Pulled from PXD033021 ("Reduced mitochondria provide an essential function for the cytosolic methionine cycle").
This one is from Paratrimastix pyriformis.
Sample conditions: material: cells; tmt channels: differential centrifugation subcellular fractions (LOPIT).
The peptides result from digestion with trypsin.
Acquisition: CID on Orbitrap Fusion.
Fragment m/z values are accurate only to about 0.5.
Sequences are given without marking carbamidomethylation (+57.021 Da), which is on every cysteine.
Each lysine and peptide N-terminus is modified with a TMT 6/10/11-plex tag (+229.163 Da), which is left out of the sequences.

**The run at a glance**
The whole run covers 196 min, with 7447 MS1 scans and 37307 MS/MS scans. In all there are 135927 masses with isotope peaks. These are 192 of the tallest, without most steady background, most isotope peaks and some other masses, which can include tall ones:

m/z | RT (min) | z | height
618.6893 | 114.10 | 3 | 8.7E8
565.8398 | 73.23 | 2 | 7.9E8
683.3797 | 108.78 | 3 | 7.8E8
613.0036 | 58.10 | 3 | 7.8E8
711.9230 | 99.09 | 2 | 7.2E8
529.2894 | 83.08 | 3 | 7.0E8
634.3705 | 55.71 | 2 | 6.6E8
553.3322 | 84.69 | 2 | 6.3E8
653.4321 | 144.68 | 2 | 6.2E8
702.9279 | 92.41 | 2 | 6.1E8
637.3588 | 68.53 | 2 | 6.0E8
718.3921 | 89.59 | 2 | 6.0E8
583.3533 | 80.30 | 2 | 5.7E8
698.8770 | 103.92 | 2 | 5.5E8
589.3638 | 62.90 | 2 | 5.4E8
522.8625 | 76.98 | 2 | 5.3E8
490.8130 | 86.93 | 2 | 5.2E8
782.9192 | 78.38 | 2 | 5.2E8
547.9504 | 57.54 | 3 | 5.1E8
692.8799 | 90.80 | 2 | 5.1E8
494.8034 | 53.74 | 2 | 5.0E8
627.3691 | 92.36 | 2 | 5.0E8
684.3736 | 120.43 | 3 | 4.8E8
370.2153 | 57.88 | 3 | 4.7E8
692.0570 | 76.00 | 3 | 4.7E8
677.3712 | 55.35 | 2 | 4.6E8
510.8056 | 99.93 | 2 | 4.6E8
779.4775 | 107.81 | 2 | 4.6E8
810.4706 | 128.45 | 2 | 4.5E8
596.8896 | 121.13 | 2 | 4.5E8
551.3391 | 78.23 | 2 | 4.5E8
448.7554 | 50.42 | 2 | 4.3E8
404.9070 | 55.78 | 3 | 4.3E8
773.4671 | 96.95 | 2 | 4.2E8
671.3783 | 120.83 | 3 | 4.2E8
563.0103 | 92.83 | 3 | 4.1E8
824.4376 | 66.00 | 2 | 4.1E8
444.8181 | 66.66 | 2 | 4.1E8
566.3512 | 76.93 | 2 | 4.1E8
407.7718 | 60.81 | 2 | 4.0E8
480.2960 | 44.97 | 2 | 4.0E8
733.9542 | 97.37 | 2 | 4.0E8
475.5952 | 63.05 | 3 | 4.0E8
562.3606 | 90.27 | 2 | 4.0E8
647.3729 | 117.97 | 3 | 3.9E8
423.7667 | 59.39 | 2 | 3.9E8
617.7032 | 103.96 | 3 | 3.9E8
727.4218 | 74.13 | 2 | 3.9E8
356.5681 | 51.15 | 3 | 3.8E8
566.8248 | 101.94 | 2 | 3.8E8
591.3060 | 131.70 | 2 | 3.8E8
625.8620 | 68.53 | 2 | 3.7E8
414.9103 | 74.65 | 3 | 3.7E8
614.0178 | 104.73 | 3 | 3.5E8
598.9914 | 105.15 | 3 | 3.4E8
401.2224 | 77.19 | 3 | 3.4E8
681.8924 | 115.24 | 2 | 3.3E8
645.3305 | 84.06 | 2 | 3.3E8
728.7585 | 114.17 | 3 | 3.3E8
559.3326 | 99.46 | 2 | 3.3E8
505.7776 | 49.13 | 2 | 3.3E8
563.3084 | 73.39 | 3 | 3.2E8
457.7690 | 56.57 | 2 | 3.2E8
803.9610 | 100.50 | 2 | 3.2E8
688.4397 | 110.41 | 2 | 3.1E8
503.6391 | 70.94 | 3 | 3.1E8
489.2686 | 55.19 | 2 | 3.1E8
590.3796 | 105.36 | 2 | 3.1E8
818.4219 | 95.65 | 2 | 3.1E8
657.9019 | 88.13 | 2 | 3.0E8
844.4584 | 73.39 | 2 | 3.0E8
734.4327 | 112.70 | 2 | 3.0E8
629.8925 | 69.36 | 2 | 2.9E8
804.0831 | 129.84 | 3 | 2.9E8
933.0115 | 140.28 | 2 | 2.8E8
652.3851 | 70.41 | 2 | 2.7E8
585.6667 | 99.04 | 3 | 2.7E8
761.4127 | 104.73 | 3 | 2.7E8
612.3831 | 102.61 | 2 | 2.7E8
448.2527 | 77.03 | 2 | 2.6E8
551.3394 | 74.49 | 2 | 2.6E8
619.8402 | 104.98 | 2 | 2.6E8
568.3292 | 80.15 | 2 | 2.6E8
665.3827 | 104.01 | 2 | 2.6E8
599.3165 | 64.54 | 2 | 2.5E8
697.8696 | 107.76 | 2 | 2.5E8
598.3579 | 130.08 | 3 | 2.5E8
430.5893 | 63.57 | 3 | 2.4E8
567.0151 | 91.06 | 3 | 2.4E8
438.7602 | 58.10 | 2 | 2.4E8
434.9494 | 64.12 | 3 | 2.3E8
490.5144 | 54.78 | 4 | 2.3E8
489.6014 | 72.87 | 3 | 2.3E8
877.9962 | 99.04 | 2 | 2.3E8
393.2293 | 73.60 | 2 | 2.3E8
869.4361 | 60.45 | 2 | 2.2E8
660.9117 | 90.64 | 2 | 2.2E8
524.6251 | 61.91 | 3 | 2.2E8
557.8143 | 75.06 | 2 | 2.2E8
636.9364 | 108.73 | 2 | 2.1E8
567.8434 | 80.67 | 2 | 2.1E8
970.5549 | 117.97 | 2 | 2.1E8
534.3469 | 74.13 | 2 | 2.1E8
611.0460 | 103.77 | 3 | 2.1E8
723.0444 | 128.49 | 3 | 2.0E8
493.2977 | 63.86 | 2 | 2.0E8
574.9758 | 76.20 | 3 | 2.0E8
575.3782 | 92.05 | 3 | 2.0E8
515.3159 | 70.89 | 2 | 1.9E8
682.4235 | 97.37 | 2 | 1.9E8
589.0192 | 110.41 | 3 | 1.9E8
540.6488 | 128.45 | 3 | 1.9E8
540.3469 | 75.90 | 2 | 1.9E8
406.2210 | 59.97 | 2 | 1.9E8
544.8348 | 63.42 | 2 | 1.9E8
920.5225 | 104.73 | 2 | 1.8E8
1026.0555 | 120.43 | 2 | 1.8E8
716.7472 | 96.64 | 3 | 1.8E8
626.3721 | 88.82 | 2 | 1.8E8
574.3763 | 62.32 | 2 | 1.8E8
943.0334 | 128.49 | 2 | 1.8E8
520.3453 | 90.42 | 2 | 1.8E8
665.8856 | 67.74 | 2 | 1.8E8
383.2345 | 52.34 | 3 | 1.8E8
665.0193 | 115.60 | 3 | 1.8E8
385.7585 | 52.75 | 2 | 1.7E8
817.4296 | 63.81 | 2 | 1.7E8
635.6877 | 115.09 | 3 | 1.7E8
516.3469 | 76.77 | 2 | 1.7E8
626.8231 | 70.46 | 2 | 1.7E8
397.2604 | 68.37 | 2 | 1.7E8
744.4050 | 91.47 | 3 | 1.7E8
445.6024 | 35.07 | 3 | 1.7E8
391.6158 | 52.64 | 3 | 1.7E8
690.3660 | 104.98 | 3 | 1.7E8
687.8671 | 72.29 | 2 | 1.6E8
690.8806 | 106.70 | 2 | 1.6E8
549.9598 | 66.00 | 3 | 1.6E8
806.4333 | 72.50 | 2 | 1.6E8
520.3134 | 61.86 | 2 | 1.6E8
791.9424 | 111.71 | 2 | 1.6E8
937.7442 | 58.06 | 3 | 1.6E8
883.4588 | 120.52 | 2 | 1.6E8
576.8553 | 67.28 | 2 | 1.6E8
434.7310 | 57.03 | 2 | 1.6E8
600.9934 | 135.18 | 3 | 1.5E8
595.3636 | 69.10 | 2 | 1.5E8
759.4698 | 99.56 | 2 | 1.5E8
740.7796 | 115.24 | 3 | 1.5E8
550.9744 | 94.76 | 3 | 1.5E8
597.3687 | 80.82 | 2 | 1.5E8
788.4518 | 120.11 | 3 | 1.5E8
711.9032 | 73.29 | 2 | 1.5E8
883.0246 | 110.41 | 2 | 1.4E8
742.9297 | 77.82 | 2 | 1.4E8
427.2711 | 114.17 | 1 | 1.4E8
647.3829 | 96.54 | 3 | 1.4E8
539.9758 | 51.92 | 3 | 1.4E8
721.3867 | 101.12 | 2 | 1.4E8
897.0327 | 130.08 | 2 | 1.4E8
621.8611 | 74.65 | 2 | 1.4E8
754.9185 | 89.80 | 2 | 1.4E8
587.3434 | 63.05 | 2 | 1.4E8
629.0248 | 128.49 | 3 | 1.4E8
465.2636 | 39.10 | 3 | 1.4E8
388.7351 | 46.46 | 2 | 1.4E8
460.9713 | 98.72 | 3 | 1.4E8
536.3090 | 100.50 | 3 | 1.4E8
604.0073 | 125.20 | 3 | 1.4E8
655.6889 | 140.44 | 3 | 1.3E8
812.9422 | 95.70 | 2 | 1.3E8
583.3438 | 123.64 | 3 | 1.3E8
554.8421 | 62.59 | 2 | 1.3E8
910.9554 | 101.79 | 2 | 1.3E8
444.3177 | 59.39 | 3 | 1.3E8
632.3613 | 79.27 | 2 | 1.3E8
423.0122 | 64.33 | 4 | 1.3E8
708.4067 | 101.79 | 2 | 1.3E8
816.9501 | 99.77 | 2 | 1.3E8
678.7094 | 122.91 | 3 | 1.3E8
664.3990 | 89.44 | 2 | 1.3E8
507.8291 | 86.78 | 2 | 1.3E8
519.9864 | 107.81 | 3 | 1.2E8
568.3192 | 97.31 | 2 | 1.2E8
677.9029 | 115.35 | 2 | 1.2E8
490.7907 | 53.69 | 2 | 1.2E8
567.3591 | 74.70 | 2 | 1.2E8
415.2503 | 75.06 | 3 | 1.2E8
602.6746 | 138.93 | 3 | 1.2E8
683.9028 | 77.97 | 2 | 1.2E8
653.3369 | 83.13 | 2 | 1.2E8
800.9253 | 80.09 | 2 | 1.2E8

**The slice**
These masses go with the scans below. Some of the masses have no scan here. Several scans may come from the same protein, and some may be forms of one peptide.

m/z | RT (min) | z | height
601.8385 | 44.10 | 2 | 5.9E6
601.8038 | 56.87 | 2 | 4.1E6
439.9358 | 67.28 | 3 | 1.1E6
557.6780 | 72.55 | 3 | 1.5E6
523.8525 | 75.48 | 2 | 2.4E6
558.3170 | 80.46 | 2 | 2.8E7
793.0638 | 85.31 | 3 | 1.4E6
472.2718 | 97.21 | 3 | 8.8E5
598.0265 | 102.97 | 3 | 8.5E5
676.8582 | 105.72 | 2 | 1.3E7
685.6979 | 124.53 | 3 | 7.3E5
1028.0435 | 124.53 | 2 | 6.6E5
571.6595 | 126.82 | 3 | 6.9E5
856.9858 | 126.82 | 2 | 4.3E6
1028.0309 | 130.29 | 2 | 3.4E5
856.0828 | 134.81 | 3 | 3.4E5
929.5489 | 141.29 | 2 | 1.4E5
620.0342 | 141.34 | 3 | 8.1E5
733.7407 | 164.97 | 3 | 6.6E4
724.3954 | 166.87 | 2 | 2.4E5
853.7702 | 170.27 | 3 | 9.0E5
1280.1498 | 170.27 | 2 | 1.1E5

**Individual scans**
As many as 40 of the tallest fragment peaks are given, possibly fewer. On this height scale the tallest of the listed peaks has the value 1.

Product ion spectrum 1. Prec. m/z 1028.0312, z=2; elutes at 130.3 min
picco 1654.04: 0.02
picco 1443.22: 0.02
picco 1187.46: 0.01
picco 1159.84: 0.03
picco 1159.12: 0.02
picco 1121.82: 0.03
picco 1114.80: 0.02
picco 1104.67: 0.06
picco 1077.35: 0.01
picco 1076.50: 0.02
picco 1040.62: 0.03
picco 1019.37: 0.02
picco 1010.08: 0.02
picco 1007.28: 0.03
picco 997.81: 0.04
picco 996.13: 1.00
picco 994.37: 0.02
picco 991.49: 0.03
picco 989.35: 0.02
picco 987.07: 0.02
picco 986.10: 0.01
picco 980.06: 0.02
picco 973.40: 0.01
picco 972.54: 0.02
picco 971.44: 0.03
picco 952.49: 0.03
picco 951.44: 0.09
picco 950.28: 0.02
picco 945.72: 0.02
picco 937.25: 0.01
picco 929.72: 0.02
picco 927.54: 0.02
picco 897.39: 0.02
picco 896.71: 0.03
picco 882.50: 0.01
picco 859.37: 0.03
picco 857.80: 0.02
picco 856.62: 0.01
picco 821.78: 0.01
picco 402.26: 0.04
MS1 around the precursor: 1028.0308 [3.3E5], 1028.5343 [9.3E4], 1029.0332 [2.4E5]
Best hit: GDM[Oxidation]GSQLGLPGLAQFYR
Probability correct: 90%
From: Pyruvate kinase (PAPYR_2886, A0ABQ8UQU1)
Peak assignments: 951.44 y8 | 402.26 b2 | 1121.82 y10 | 952.49 y8 isotope | 991.49 b8 | 1019.37 precursor-H2O++ | 1076.50 a9 | 1654.04 y15

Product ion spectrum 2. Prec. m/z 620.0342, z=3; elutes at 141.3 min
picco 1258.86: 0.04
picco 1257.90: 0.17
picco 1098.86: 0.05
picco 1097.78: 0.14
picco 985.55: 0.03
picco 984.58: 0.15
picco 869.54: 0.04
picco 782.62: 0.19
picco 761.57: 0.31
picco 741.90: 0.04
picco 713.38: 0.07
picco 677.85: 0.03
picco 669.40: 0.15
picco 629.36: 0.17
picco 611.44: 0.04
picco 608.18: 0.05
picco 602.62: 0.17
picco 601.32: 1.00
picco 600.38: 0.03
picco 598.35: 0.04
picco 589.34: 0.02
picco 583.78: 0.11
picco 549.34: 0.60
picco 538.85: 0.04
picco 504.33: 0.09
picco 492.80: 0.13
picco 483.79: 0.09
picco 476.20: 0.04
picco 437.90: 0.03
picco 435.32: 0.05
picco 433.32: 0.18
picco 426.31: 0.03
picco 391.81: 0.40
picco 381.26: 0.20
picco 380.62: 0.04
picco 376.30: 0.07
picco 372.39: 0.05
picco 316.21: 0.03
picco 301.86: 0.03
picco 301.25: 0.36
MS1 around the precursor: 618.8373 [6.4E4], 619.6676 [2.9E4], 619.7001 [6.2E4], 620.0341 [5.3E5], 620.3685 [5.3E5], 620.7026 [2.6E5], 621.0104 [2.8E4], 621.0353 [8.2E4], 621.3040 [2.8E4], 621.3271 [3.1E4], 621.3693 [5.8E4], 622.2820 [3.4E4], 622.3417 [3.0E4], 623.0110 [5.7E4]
Best hit: ALLAAISDLCPAGK
Probability correct: 99%
From: Myotubularin-related protein 2 (PAPYR_3456, A0ABQ8UMM0)
Peak assignments: 601.32 y4 | 549.34 b9++ | 391.81 b6++ | 301.25 b1 | 761.57 y5 | 381.26 y5++ | 782.62 b6 | 433.32 y2 | 1257.90 b10 | 629.36 b10++ | 984.58 b8 | 669.40 b5 | 1097.78 b9 | 492.80 b8++ | 483.79 b8-H2O++ | 504.33 y3 | 713.38 b12++ | 376.30 y1 | 435.32 b7++ | 1098.86 b9 isotope | 741.90 b13++ | 869.54 b7 | 598.35 b4 | 1258.86 b10 isotope | 538.85 y8++ | 985.55 b8 isotope | 677.85 b11++ | 437.90 y6++ | 426.31 b7-H2O++

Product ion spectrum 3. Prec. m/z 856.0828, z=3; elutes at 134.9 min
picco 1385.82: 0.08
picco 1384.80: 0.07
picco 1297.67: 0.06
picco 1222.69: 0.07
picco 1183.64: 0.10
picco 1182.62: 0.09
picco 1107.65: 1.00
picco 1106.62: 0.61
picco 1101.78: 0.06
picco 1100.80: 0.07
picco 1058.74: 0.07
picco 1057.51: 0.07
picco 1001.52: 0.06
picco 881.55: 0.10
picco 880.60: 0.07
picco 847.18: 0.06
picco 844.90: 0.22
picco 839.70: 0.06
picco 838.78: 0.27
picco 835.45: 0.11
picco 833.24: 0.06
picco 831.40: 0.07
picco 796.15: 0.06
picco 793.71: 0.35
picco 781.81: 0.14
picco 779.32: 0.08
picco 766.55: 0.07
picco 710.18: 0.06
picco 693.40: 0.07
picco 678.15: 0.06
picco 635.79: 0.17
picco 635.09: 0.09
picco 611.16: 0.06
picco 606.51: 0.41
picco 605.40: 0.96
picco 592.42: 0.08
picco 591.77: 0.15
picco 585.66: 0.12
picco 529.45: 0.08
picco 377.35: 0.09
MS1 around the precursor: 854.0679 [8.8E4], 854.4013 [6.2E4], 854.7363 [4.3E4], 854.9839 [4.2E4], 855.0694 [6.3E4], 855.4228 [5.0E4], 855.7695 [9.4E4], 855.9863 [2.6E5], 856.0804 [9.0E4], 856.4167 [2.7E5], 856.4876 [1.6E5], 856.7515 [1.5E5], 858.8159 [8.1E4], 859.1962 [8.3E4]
Best hit: YDVASYELVDPSFGTNEQFR
Probability correct: 90%
From: Neopullulanase 2 (PAPYR_9306, A0ABQ8UE99)
Peak assignments: 591.77 y10++ | 1182.62 y10 | 1385.82 b10 isotope | 1057.51 b7 | 1384.80 b10 | 693.40 y5 | 1297.67 y11

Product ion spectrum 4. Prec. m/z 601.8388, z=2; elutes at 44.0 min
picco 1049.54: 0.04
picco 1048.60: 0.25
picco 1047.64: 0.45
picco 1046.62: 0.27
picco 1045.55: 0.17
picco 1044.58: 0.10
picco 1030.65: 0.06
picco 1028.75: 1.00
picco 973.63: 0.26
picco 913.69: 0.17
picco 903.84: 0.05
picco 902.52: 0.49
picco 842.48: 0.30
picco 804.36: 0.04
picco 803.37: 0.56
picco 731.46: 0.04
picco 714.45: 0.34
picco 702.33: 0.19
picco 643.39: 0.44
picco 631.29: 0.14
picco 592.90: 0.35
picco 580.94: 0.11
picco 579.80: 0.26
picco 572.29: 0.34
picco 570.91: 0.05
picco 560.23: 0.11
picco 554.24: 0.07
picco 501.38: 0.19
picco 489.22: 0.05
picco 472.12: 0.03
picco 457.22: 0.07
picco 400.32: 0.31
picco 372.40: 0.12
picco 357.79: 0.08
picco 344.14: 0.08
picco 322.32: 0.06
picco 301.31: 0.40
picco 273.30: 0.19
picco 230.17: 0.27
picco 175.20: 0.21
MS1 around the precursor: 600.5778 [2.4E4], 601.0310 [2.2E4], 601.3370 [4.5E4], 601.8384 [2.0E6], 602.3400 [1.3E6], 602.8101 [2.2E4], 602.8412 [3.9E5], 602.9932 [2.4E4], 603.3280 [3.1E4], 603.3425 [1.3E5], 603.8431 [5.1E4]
Best hit: AVTAAAQADR
Probability correct: 99%
From: Pyruvate kinase (PAPYR_2886, A0ABQ8UQU1)
Peak assignments: 1028.75 b9 | 803.37 y8 | 902.52 y9 | 643.39 b5 | 301.31 b1 | 592.90 precursor-H2O++ | 572.29 b4 | 714.45 b6 | 400.32 b2 | 842.48 b7 | 175.20 y1 | 501.38 b3 | 702.33 y7 | 273.30 a1 | 913.69 b8 | 631.29 y6 | 372.40 a2 | 560.23 y5 | 344.14 y3-NH3 | 554.24 b4-H2O | 489.22 y4 | 804.36 y8 isotope | 472.12 y4-NH3

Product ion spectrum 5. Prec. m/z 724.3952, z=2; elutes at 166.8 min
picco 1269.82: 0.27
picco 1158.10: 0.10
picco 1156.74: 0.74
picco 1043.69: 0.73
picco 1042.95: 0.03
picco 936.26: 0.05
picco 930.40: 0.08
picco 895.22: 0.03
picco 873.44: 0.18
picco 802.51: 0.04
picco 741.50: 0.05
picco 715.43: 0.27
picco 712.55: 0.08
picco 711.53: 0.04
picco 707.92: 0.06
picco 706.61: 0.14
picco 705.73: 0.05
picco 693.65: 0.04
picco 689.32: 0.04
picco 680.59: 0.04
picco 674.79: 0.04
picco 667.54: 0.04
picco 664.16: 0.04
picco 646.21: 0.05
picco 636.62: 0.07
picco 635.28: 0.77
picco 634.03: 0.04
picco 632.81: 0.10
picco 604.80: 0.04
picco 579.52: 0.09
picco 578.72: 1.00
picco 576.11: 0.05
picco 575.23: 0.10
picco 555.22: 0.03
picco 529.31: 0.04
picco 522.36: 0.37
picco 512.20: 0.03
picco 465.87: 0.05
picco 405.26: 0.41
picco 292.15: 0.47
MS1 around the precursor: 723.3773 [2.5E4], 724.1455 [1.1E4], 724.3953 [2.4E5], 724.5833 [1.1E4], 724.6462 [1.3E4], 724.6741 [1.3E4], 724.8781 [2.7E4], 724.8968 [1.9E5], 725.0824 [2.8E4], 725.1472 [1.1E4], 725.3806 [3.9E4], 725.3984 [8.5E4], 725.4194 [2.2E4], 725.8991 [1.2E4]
Best hit: ADIWSAGIILC
Probability correct: 99%
From: CBL-interacting protein kinase 23 (PAPYR_619, A0ABQ8UU28)
Peak assignments: 1156.74 b9 | 1043.69 b8 | 292.15 y2 | 405.26 y3 | 1269.82 b10 | 873.44 b6 | 575.23 y5 | 930.40 b7 | 646.21 y6 | 576.11 y5 isotope | 529.31 b3 | 802.51 b5

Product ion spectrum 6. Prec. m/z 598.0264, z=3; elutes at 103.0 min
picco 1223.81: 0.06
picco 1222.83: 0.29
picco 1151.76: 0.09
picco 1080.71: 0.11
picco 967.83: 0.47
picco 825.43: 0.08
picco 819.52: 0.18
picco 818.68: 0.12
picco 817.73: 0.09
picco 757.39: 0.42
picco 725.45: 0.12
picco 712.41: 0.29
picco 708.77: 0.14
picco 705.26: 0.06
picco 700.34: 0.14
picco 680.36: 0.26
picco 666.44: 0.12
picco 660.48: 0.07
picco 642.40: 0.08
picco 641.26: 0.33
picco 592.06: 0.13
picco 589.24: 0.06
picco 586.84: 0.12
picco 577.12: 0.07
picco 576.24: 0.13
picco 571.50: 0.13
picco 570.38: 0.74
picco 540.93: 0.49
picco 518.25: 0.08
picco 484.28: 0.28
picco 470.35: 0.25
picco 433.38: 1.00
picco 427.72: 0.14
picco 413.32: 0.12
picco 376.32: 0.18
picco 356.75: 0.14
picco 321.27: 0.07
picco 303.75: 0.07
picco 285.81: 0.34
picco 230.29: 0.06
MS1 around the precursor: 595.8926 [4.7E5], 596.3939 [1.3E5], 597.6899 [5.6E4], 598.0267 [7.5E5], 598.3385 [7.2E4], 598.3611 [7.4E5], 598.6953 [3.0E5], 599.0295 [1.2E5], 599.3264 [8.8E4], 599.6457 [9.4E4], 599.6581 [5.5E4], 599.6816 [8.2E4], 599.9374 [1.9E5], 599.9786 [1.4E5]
Best hit: LGGGWGPILAAHGK
Probability correct: 99%
From: Myotubularin-related protein 2 (PAPYR_3456, A0ABQ8UMM0)
Peak assignments: 433.38 y2 | 570.38 y3 | 540.93 b9++ | 967.83 b8 | 757.39 b6 | 285.81 y3++ | 641.26 y4 | 1222.83 b11 | 712.41 y5 | 484.28 b8++ or y13+++ | 680.36 b12++ | 376.32 y1 | 708.77 b13++ | 427.72 b7++ | 356.75 y5++ | 700.34 b5 | 576.24 b10++ | 592.06 precursor-H2O+++ | 571.50 y3 isotope | 725.45 y13++ | 413.32 y6++ | 1080.71 b9 | 1151.76 b10 | 518.25 y8++ | 642.40 y4 isotope | 825.43 y6 | 321.27 y4++ | 1223.81 b11 isotope

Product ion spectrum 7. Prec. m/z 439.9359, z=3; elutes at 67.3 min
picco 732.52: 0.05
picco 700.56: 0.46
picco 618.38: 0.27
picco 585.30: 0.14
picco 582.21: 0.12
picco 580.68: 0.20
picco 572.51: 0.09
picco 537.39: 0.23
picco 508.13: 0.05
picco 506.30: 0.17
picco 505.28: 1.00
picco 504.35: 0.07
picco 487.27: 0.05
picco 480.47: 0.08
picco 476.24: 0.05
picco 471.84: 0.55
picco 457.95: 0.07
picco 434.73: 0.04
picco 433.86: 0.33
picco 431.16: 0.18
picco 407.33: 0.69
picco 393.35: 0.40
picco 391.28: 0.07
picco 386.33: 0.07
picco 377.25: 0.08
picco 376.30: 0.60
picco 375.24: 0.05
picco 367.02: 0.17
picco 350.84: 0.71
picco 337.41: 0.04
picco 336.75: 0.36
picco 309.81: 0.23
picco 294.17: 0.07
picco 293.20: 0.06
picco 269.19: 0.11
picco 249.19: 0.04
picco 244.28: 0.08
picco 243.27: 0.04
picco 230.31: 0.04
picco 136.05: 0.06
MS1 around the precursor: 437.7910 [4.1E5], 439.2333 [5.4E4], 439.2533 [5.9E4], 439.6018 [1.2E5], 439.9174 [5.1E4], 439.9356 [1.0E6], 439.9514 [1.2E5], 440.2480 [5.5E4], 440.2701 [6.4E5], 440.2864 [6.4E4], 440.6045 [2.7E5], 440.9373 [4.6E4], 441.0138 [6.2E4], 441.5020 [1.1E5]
Best hit: HLGYLEK
Probability correct: 99%
From: Neopullulanase 2 (PAPYR_9306, A0ABQ8UE99)
Peak assignments: 505.28 y2 | 350.84 b4++ | 407.33 b5++ | 376.30 y1 | 471.84 b6++ | 700.56 b4 | 433.86 precursor-H2O+++ | 618.38 y3 | 309.81 y3++ | 537.39 b3 | 506.30 y2 isotope | 367.02 b1 | 269.19 b3++ | 377.25 y1 isotope | 480.47 b2 | 391.28 y4++ | 136.05 Imm-Y | 487.27 y2-H2O | 476.24 y6++

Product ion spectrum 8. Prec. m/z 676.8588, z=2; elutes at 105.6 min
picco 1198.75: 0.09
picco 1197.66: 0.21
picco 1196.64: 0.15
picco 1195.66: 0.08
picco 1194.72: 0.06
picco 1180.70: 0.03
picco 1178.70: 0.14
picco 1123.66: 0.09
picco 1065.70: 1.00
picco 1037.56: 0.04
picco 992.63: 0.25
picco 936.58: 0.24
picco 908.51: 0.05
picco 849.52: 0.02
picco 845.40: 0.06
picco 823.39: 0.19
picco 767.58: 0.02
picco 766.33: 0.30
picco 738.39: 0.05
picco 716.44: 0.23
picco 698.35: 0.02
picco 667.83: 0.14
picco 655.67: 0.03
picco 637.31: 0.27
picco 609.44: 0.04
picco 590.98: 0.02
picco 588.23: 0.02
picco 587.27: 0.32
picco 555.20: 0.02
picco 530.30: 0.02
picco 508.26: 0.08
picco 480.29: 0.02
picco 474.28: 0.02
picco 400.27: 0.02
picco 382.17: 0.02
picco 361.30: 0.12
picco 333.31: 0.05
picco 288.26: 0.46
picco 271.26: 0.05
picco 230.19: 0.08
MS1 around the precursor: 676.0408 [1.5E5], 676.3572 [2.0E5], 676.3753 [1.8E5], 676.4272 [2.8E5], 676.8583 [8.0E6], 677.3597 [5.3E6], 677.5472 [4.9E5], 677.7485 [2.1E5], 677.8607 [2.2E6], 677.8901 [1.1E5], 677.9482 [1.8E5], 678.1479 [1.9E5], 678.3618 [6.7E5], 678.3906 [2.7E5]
Best hit: MFEEGIELR
Probability correct: 99%
From: Aspartate aminotransferase (PAPYR_10342, A0ABQ8U9X9)
Peak assignments: 1065.70 b7 | 288.26 y2 | 587.27 y5 | 766.33 b4 | 637.31 b3 | 992.63 y8 | 936.58 b6 | 716.44 y6 | 823.39 b5 | 1178.70 b8 | 667.83 precursor-H2O++ | 361.30 b1 | 508.26 b2 | 845.40 y7 | 271.26 y2-NH3 | 333.31 a1 | 738.39 a4 | 908.51 a6 | 1037.56 a7 | 609.44 a3 | 400.27 y3-NH3 | 588.23 y5 isotope | 480.29 a2 | 698.35 y6-H2O

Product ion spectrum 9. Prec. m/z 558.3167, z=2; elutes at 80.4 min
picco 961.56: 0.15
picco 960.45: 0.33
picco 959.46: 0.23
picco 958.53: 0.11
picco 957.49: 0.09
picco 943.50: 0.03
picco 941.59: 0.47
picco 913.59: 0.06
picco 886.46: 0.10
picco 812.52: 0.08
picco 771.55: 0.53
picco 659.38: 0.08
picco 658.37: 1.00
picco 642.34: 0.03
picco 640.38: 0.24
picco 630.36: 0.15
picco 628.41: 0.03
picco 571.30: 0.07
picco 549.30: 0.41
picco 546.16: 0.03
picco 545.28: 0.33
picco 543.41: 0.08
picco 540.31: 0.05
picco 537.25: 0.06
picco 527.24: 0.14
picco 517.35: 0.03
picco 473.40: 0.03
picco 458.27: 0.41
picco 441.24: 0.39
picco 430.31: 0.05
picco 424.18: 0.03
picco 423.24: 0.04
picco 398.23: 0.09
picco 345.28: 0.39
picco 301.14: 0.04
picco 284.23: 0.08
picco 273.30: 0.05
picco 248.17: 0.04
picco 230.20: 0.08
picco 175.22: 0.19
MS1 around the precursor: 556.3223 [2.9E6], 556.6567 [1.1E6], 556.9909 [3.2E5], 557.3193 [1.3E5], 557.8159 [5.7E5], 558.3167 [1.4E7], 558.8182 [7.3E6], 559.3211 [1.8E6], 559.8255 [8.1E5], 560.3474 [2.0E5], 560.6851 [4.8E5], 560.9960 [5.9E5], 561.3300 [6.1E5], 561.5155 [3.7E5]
Best hit: DLSLPGER
Probability correct: 99%
From: Aspartate aminotransferase (PAPYR_10342, A0ABQ8U9X9)
Peak assignments: 658.37 y6 | 771.55 y7 | 941.59 b7 | 458.27 y4 or b2 | 549.30 precursor-H2O++ | 345.28 b1 | 545.28 b3 | 640.38 b4-H2O or y6-H2O | 175.22 y1 | 630.36 a4 | 527.24 b3-H2O | 812.52 b6 | 659.38 y6 isotope | 571.30 y5 | 913.59 a7 | 430.31 a2 | 546.16 b3 isotope | 517.35 a3

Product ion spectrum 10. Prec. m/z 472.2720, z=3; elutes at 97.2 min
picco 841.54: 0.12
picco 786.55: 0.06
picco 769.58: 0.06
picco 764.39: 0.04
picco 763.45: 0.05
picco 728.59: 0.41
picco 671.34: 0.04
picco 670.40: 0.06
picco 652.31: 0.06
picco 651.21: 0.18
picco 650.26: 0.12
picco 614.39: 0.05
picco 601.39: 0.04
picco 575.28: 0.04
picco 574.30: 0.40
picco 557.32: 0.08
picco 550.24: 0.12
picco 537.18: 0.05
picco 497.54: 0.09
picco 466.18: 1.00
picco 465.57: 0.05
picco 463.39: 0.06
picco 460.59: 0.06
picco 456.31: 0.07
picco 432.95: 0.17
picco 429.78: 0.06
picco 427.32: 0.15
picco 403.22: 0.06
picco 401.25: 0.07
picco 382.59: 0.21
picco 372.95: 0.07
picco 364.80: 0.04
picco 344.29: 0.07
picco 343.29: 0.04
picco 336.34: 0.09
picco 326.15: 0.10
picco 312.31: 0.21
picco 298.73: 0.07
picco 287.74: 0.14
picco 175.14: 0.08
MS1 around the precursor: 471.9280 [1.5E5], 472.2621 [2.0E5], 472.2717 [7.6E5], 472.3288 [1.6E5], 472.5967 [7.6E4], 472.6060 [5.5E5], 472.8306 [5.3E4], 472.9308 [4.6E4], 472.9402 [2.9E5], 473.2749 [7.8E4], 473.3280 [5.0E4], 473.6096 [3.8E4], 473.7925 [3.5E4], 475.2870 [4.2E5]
Best hit: LLTGGGLFDHR
Probability correct: 99%
From: Myotubularin-related protein 2 (PAPYR_3456, A0ABQ8UMM0)
Peak assignments: 466.18 precursor-H2O+++ | 728.59 b6 | 574.30 y4 | 312.31 y2 | 427.32 y3 | 287.74 y4++ | 841.54 b7 | 336.34 b5++ | 175.14 y1 | 401.25 y7++ | 372.95 y6++ | 456.31 b2 | 344.29 y5++ | 429.78 y8++ | 614.39 b4 | 575.28 y4 isotope | 343.29 b1

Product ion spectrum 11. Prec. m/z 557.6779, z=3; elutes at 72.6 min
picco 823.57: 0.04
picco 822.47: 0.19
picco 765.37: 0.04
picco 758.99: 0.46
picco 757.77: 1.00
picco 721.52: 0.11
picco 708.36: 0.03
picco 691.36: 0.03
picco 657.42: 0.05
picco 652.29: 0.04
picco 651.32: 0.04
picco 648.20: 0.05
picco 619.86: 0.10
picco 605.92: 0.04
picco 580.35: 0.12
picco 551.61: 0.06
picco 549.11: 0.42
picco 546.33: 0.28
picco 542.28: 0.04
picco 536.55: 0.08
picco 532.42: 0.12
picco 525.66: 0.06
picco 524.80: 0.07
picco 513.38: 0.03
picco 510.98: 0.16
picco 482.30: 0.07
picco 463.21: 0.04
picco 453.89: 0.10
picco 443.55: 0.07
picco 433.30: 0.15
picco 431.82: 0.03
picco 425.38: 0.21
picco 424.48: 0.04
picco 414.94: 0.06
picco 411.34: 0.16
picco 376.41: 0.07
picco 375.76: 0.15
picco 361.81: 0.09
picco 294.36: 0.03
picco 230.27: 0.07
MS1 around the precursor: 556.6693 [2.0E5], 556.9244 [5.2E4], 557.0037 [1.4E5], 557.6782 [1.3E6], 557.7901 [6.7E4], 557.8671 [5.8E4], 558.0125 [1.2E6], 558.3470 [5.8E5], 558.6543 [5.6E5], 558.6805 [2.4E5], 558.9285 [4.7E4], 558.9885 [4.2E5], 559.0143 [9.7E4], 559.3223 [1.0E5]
Best hit: KYVGGGAFGK
Probability correct: 99%
From: CBL-interacting protein kinase 23 (PAPYR_619, A0ABQ8UU28)
Peak assignments: 546.33 b7++ | 425.38 b3++ | 822.47 y7 | 510.98 b6++ | 433.30 y2 | 375.76 b2++ | 580.35 y3 | 619.86 b8++ | 453.89 b4++ | 482.30 b5++ | 376.41 y1 | 765.37 y6 | 823.57 y7 isotope | 651.32 y4 | 708.36 y5 | 294.36 b1++

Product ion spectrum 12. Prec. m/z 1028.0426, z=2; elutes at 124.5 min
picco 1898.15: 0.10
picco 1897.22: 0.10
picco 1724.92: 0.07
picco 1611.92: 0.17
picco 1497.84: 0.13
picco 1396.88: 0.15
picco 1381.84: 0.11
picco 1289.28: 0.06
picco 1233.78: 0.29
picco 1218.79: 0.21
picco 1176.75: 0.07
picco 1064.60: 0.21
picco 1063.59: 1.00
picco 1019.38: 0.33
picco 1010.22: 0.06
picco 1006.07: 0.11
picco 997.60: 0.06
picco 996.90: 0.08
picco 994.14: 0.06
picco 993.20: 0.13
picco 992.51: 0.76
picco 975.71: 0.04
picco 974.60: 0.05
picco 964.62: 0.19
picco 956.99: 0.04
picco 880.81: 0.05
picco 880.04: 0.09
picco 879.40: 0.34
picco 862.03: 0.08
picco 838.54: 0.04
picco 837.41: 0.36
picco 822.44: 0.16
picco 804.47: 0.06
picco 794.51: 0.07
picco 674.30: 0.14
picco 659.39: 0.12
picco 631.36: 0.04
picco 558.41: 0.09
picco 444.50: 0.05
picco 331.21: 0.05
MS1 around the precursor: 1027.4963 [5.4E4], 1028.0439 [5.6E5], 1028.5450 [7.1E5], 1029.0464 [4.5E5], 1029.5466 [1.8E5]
Best hit: TLNTYGIPEYPTMGLR
Probability correct: 99%
From: Maltase 1 (PAPYR_929, A0ABQ8UY51)
Peak assignments: 1063.59 y9 | 992.51 b7 | 837.41 y7 | 879.40 b6 | 1019.38 precursor-H2O++ | 1233.78 y11 | 1218.79 b9 | 1064.60 y9 isotope | 964.62 a7 | 1611.92 y14 | 822.44 b5 | 1396.88 y12 | 674.30 y6 | 1497.84 y13 | 659.39 b4 | 1381.84 b10 | 558.41 b3 | 1724.92 y15 | 1176.75 y10 | 794.51 a5 | 804.47 b5-H2O | 331.21 b1 | 444.50 b2 | 974.60 b7-H2O | 838.54 y7 isotope | 631.36 a4

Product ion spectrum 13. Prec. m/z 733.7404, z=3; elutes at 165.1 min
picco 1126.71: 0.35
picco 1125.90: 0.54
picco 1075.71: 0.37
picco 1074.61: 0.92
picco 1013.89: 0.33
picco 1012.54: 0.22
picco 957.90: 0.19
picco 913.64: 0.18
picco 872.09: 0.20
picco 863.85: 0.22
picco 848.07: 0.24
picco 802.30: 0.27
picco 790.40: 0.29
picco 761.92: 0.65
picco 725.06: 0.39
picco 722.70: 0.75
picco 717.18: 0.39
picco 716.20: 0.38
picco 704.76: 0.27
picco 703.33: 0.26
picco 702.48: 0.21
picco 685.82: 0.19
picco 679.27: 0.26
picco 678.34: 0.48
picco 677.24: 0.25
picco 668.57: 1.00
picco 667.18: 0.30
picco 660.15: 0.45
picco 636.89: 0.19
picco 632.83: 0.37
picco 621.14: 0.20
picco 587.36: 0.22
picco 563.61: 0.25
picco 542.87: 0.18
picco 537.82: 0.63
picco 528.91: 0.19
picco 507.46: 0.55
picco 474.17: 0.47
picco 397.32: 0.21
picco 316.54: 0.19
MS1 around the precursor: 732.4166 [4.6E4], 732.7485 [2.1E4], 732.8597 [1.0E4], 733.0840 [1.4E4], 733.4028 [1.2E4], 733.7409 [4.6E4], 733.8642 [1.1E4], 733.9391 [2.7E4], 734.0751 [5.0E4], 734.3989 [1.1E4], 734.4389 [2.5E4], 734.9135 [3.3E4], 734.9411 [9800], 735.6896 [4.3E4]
Best hit: LEGIGDVVLPWLGM[Oxidation]PTTR
Probability correct: 90%
From: Maltase 1 (PAPYR_929, A0ABQ8UY51)
Peak assignments: 1074.61 y9 | 761.92 b12++ | 537.82 y9++ | 1125.90 b9 | 678.34 y6 | 474.17 y4 | 1075.71 y9 isotope | 1126.71 b9 isotope | 790.40 b13++ | 704.76 b11++ | 679.27 y6 isotope | 563.61 b9++ | 863.85 b14++ | 1012.54 b8 | 621.14 y5 | 528.91 y9-H2O++ | 913.64 b7

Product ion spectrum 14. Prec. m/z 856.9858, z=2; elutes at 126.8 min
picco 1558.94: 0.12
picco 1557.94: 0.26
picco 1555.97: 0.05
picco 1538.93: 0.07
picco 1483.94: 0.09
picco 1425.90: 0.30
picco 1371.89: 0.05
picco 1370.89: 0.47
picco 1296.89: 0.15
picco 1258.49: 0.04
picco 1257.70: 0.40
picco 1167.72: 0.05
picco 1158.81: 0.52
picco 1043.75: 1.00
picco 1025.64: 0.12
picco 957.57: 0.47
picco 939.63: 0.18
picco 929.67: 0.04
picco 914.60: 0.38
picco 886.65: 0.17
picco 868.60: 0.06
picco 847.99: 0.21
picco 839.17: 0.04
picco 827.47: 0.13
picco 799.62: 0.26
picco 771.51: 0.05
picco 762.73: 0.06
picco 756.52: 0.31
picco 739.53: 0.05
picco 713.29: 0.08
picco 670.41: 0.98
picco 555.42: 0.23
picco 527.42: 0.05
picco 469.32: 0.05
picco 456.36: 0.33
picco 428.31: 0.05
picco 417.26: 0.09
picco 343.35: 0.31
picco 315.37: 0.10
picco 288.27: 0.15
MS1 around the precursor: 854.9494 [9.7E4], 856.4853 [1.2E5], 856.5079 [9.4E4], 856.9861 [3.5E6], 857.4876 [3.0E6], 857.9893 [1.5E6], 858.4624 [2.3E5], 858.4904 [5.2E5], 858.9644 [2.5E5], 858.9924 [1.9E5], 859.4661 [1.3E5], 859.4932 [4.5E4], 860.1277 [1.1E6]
Best hit: LLVDESAPLEELR
Probability correct: 99%
From: DNA-directed RNA polymerase III subunit RPC8 (PAPYR_8482, A0ABQ8UCX6)
Peak assignments: 1043.75 y9 | 670.41 b4 | 1158.81 y10 | 957.57 b7 | 1370.89 y12 | 1257.70 y11 | 914.60 y8 | 456.36 b2 | 343.35 b1 | 756.52 y6 | 1425.90 b11 | 799.62 b5 | 555.42 b3 | 847.99 precursor-H2O++ | 939.63 b7-H2O | 886.65 b6 | 288.27 y2 | 1296.89 b10 | 827.47 y7 | 1025.64 y9-H2O | 315.37 a1 | 417.26 y3 | 1538.93 b12 | 868.60 b6-H2O | 1167.72 b9 | 527.42 a3 | 739.53 y6-NH3 | 1371.89 y12 isotope | 428.31 a2 | 771.51 a5 | 929.67 a7

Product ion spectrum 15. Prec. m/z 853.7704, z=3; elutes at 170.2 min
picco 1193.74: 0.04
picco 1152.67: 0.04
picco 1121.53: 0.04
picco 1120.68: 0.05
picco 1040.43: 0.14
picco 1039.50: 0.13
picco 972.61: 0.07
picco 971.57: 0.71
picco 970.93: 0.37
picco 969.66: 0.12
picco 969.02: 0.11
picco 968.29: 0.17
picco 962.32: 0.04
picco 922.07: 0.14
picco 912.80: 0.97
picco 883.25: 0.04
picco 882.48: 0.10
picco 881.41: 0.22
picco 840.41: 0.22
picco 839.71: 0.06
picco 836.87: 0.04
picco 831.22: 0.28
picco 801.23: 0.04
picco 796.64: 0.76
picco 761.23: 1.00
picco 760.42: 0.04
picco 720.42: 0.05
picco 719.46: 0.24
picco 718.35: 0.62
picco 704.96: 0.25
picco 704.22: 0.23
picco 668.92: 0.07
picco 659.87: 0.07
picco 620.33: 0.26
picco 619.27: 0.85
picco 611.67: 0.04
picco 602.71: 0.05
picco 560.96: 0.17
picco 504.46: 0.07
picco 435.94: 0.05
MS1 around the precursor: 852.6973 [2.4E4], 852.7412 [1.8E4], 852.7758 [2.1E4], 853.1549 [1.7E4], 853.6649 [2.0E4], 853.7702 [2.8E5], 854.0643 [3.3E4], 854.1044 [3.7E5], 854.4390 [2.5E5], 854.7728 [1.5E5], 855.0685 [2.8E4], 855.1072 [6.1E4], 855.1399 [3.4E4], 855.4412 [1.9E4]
Best hit: GTQAFSDAITDAIASYVPFEAR
Probability correct: 90%
From: sn-1-specific diacylglycerol lipase (PAPYR_246, A0ABQ8V050)
Peak assignments: 761.23 b13++ | 619.27 y5 | 796.64 b14++ | 718.35 y6 | 970.93 b17++ | 620.33 y5 isotope | 719.46 y6 isotope | 704.22 b12++ | 881.41 y7 | 840.41 b15++ | 560.96 b9++ | 1039.50 y9 | 882.48 y7 isotope | 659.87 b11-H2O++ | 668.92 b11++ | 1120.68 b9 | 1121.53 b9 isotope | 1152.67 y10

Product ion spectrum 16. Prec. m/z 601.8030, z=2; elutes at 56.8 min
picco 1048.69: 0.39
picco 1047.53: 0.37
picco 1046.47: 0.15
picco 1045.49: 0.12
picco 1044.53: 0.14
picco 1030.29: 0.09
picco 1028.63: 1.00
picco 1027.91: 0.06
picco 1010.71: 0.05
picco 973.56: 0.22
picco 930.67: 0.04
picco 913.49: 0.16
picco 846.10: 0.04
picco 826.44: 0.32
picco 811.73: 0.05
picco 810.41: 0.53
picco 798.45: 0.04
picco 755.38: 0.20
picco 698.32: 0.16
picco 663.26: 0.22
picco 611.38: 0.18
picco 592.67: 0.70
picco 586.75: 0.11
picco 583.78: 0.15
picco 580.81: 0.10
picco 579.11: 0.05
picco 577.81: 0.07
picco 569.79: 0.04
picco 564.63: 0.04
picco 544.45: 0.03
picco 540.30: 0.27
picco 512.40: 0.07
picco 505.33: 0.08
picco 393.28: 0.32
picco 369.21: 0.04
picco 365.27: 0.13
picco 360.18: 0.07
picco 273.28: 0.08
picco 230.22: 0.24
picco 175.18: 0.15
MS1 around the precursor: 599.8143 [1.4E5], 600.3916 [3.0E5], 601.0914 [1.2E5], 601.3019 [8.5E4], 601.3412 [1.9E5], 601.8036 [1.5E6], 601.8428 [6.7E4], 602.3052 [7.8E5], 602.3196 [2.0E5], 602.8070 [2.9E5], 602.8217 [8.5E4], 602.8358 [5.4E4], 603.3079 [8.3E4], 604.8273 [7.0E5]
Best hit: YFASGASDR
Probability correct: 99%
From: WD repeat protein 61 (PAPYR_2648, A0ABQ8UQR9)
Peak assignments: 1028.63 b8 | 592.67 precursor-H2O++ | 810.41 y8 | 826.44 b6 | 393.28 b1 | 540.30 b2 | 663.26 y7 | 755.38 b5 | 611.38 b3 | 913.49 b7 | 698.32 b4 | 175.18 y1 | 365.27 a1 | 505.33 y5 | 273.28 y2-NH3 | 360.18 y3-NH3 | 512.40 a2 | 798.45 a6

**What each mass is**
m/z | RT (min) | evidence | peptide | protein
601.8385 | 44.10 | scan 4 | AVTAAAQADR | Pyruvate kinase (A0ABQ8UQU1)
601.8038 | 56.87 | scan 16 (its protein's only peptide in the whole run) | YFASGASDR | WD repeat protein 61 (A0ABQ8UQR9) (rests on one peptide)
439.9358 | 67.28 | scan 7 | HLGYLEK | Neopullulanase 2 (A0ABQ8UE99)
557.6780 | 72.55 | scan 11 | KYVGGGAFGK | CBL-interacting protein kinase 23 (A0ABQ8UU28)
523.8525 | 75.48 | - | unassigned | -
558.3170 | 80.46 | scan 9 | DLSLPGER | Aspartate aminotransferase (A0ABQ8U9X9)
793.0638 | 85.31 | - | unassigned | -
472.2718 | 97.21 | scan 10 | LLTGGGLFDHR | Myotubularin-related protein 2 (A0ABQ8UMM0)
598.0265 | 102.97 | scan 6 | LGGGWGPILAAHGK | Myotubularin-related protein 2 (A0ABQ8UMM0)
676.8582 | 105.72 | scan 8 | MFEEGIELR | Aspartate aminotransferase (A0ABQ8U9X9)
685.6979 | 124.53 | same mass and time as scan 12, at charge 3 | TLNTYGIPEYPTMGLR | Maltase 1 (A0ABQ8UY51)
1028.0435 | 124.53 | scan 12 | TLNTYGIPEYPTMGLR | Maltase 1 (A0ABQ8UY51)
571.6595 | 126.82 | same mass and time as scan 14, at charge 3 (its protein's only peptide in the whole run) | LLVDESAPLEELR | DNA-directed RNA polymerase III subunit RPC8 (A0ABQ8UCX6) (rests on one peptide)
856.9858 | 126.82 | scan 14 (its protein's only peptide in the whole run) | LLVDESAPLEELR | DNA-directed RNA polymerase III subunit RPC8 (A0ABQ8UCX6) (rests on one peptide)
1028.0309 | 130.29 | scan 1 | GDM[Oxidation]GSQLGLPGLAQFYR | Pyruvate kinase (A0ABQ8UQU1)
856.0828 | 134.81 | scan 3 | YDVASYELVDPSFGTNEQFR | Neopullulanase 2 (A0ABQ8UE99)
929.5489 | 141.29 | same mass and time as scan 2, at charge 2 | ALLAAISDLCPAGK | Myotubularin-related protein 2 (A0ABQ8UMM0)
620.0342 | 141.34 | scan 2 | ALLAAISDLCPAGK | Myotubularin-related protein 2 (A0ABQ8UMM0)
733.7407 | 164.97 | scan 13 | LEGIGDVVLPWLGM[Oxidation]PTTR | Maltase 1 (A0ABQ8UY51)
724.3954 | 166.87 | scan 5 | ADIWSAGIILC | CBL-interacting protein kinase 23 (A0ABQ8UU28)
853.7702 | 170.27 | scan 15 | GTQAFSDAITDAIASYVPFEAR | sn-1-specific diacylglycerol lipase (A0ABQ8V050)
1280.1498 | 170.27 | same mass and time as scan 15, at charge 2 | GTQAFSDAITDAIASYVPFEAR | sn-1-specific diacylglycerol lipase (A0ABQ8V050)

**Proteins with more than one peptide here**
- Scans 1 and 4: 2 peptides of Pyruvate kinase (PAPYR_2886, A0ABQ8UQU1). These scans cover residues 249-265 and 336-345 of its 368 residues.
- Scans 2, 6 and 10: 3 peptides of Myotubularin-related protein 2 (PAPYR_3456, A0ABQ8UMM0). These scans cover residues 1176-1186, 2265-2278 and 2601-2614 of its 3342 residues.
- Scans 3 and 7: 2 peptides of Neopullulanase 2 (PAPYR_9306, A0ABQ8UE99). These scans cover residues 260-266 and 286-305 of its 1003 residues.
- Scans 5 and 11: 2 peptides of CBL-interacting protein kinase 23 (PAPYR_619, A0ABQ8UU28). These scans cover residues 193-202 and 363-373 of its 621 residues.
- Scans 8 and 9: 2 peptides of Aspartate aminotransferase (PAPYR_10342, A0ABQ8U9X9). These scans cover residues 24-32 and 248-255 of its 414 residues.
- Scans 12 and 13: 2 peptides of Maltase 1 (PAPYR_929, A0ABQ8UY51). These scans cover residues 242-275 of its 1672 residues.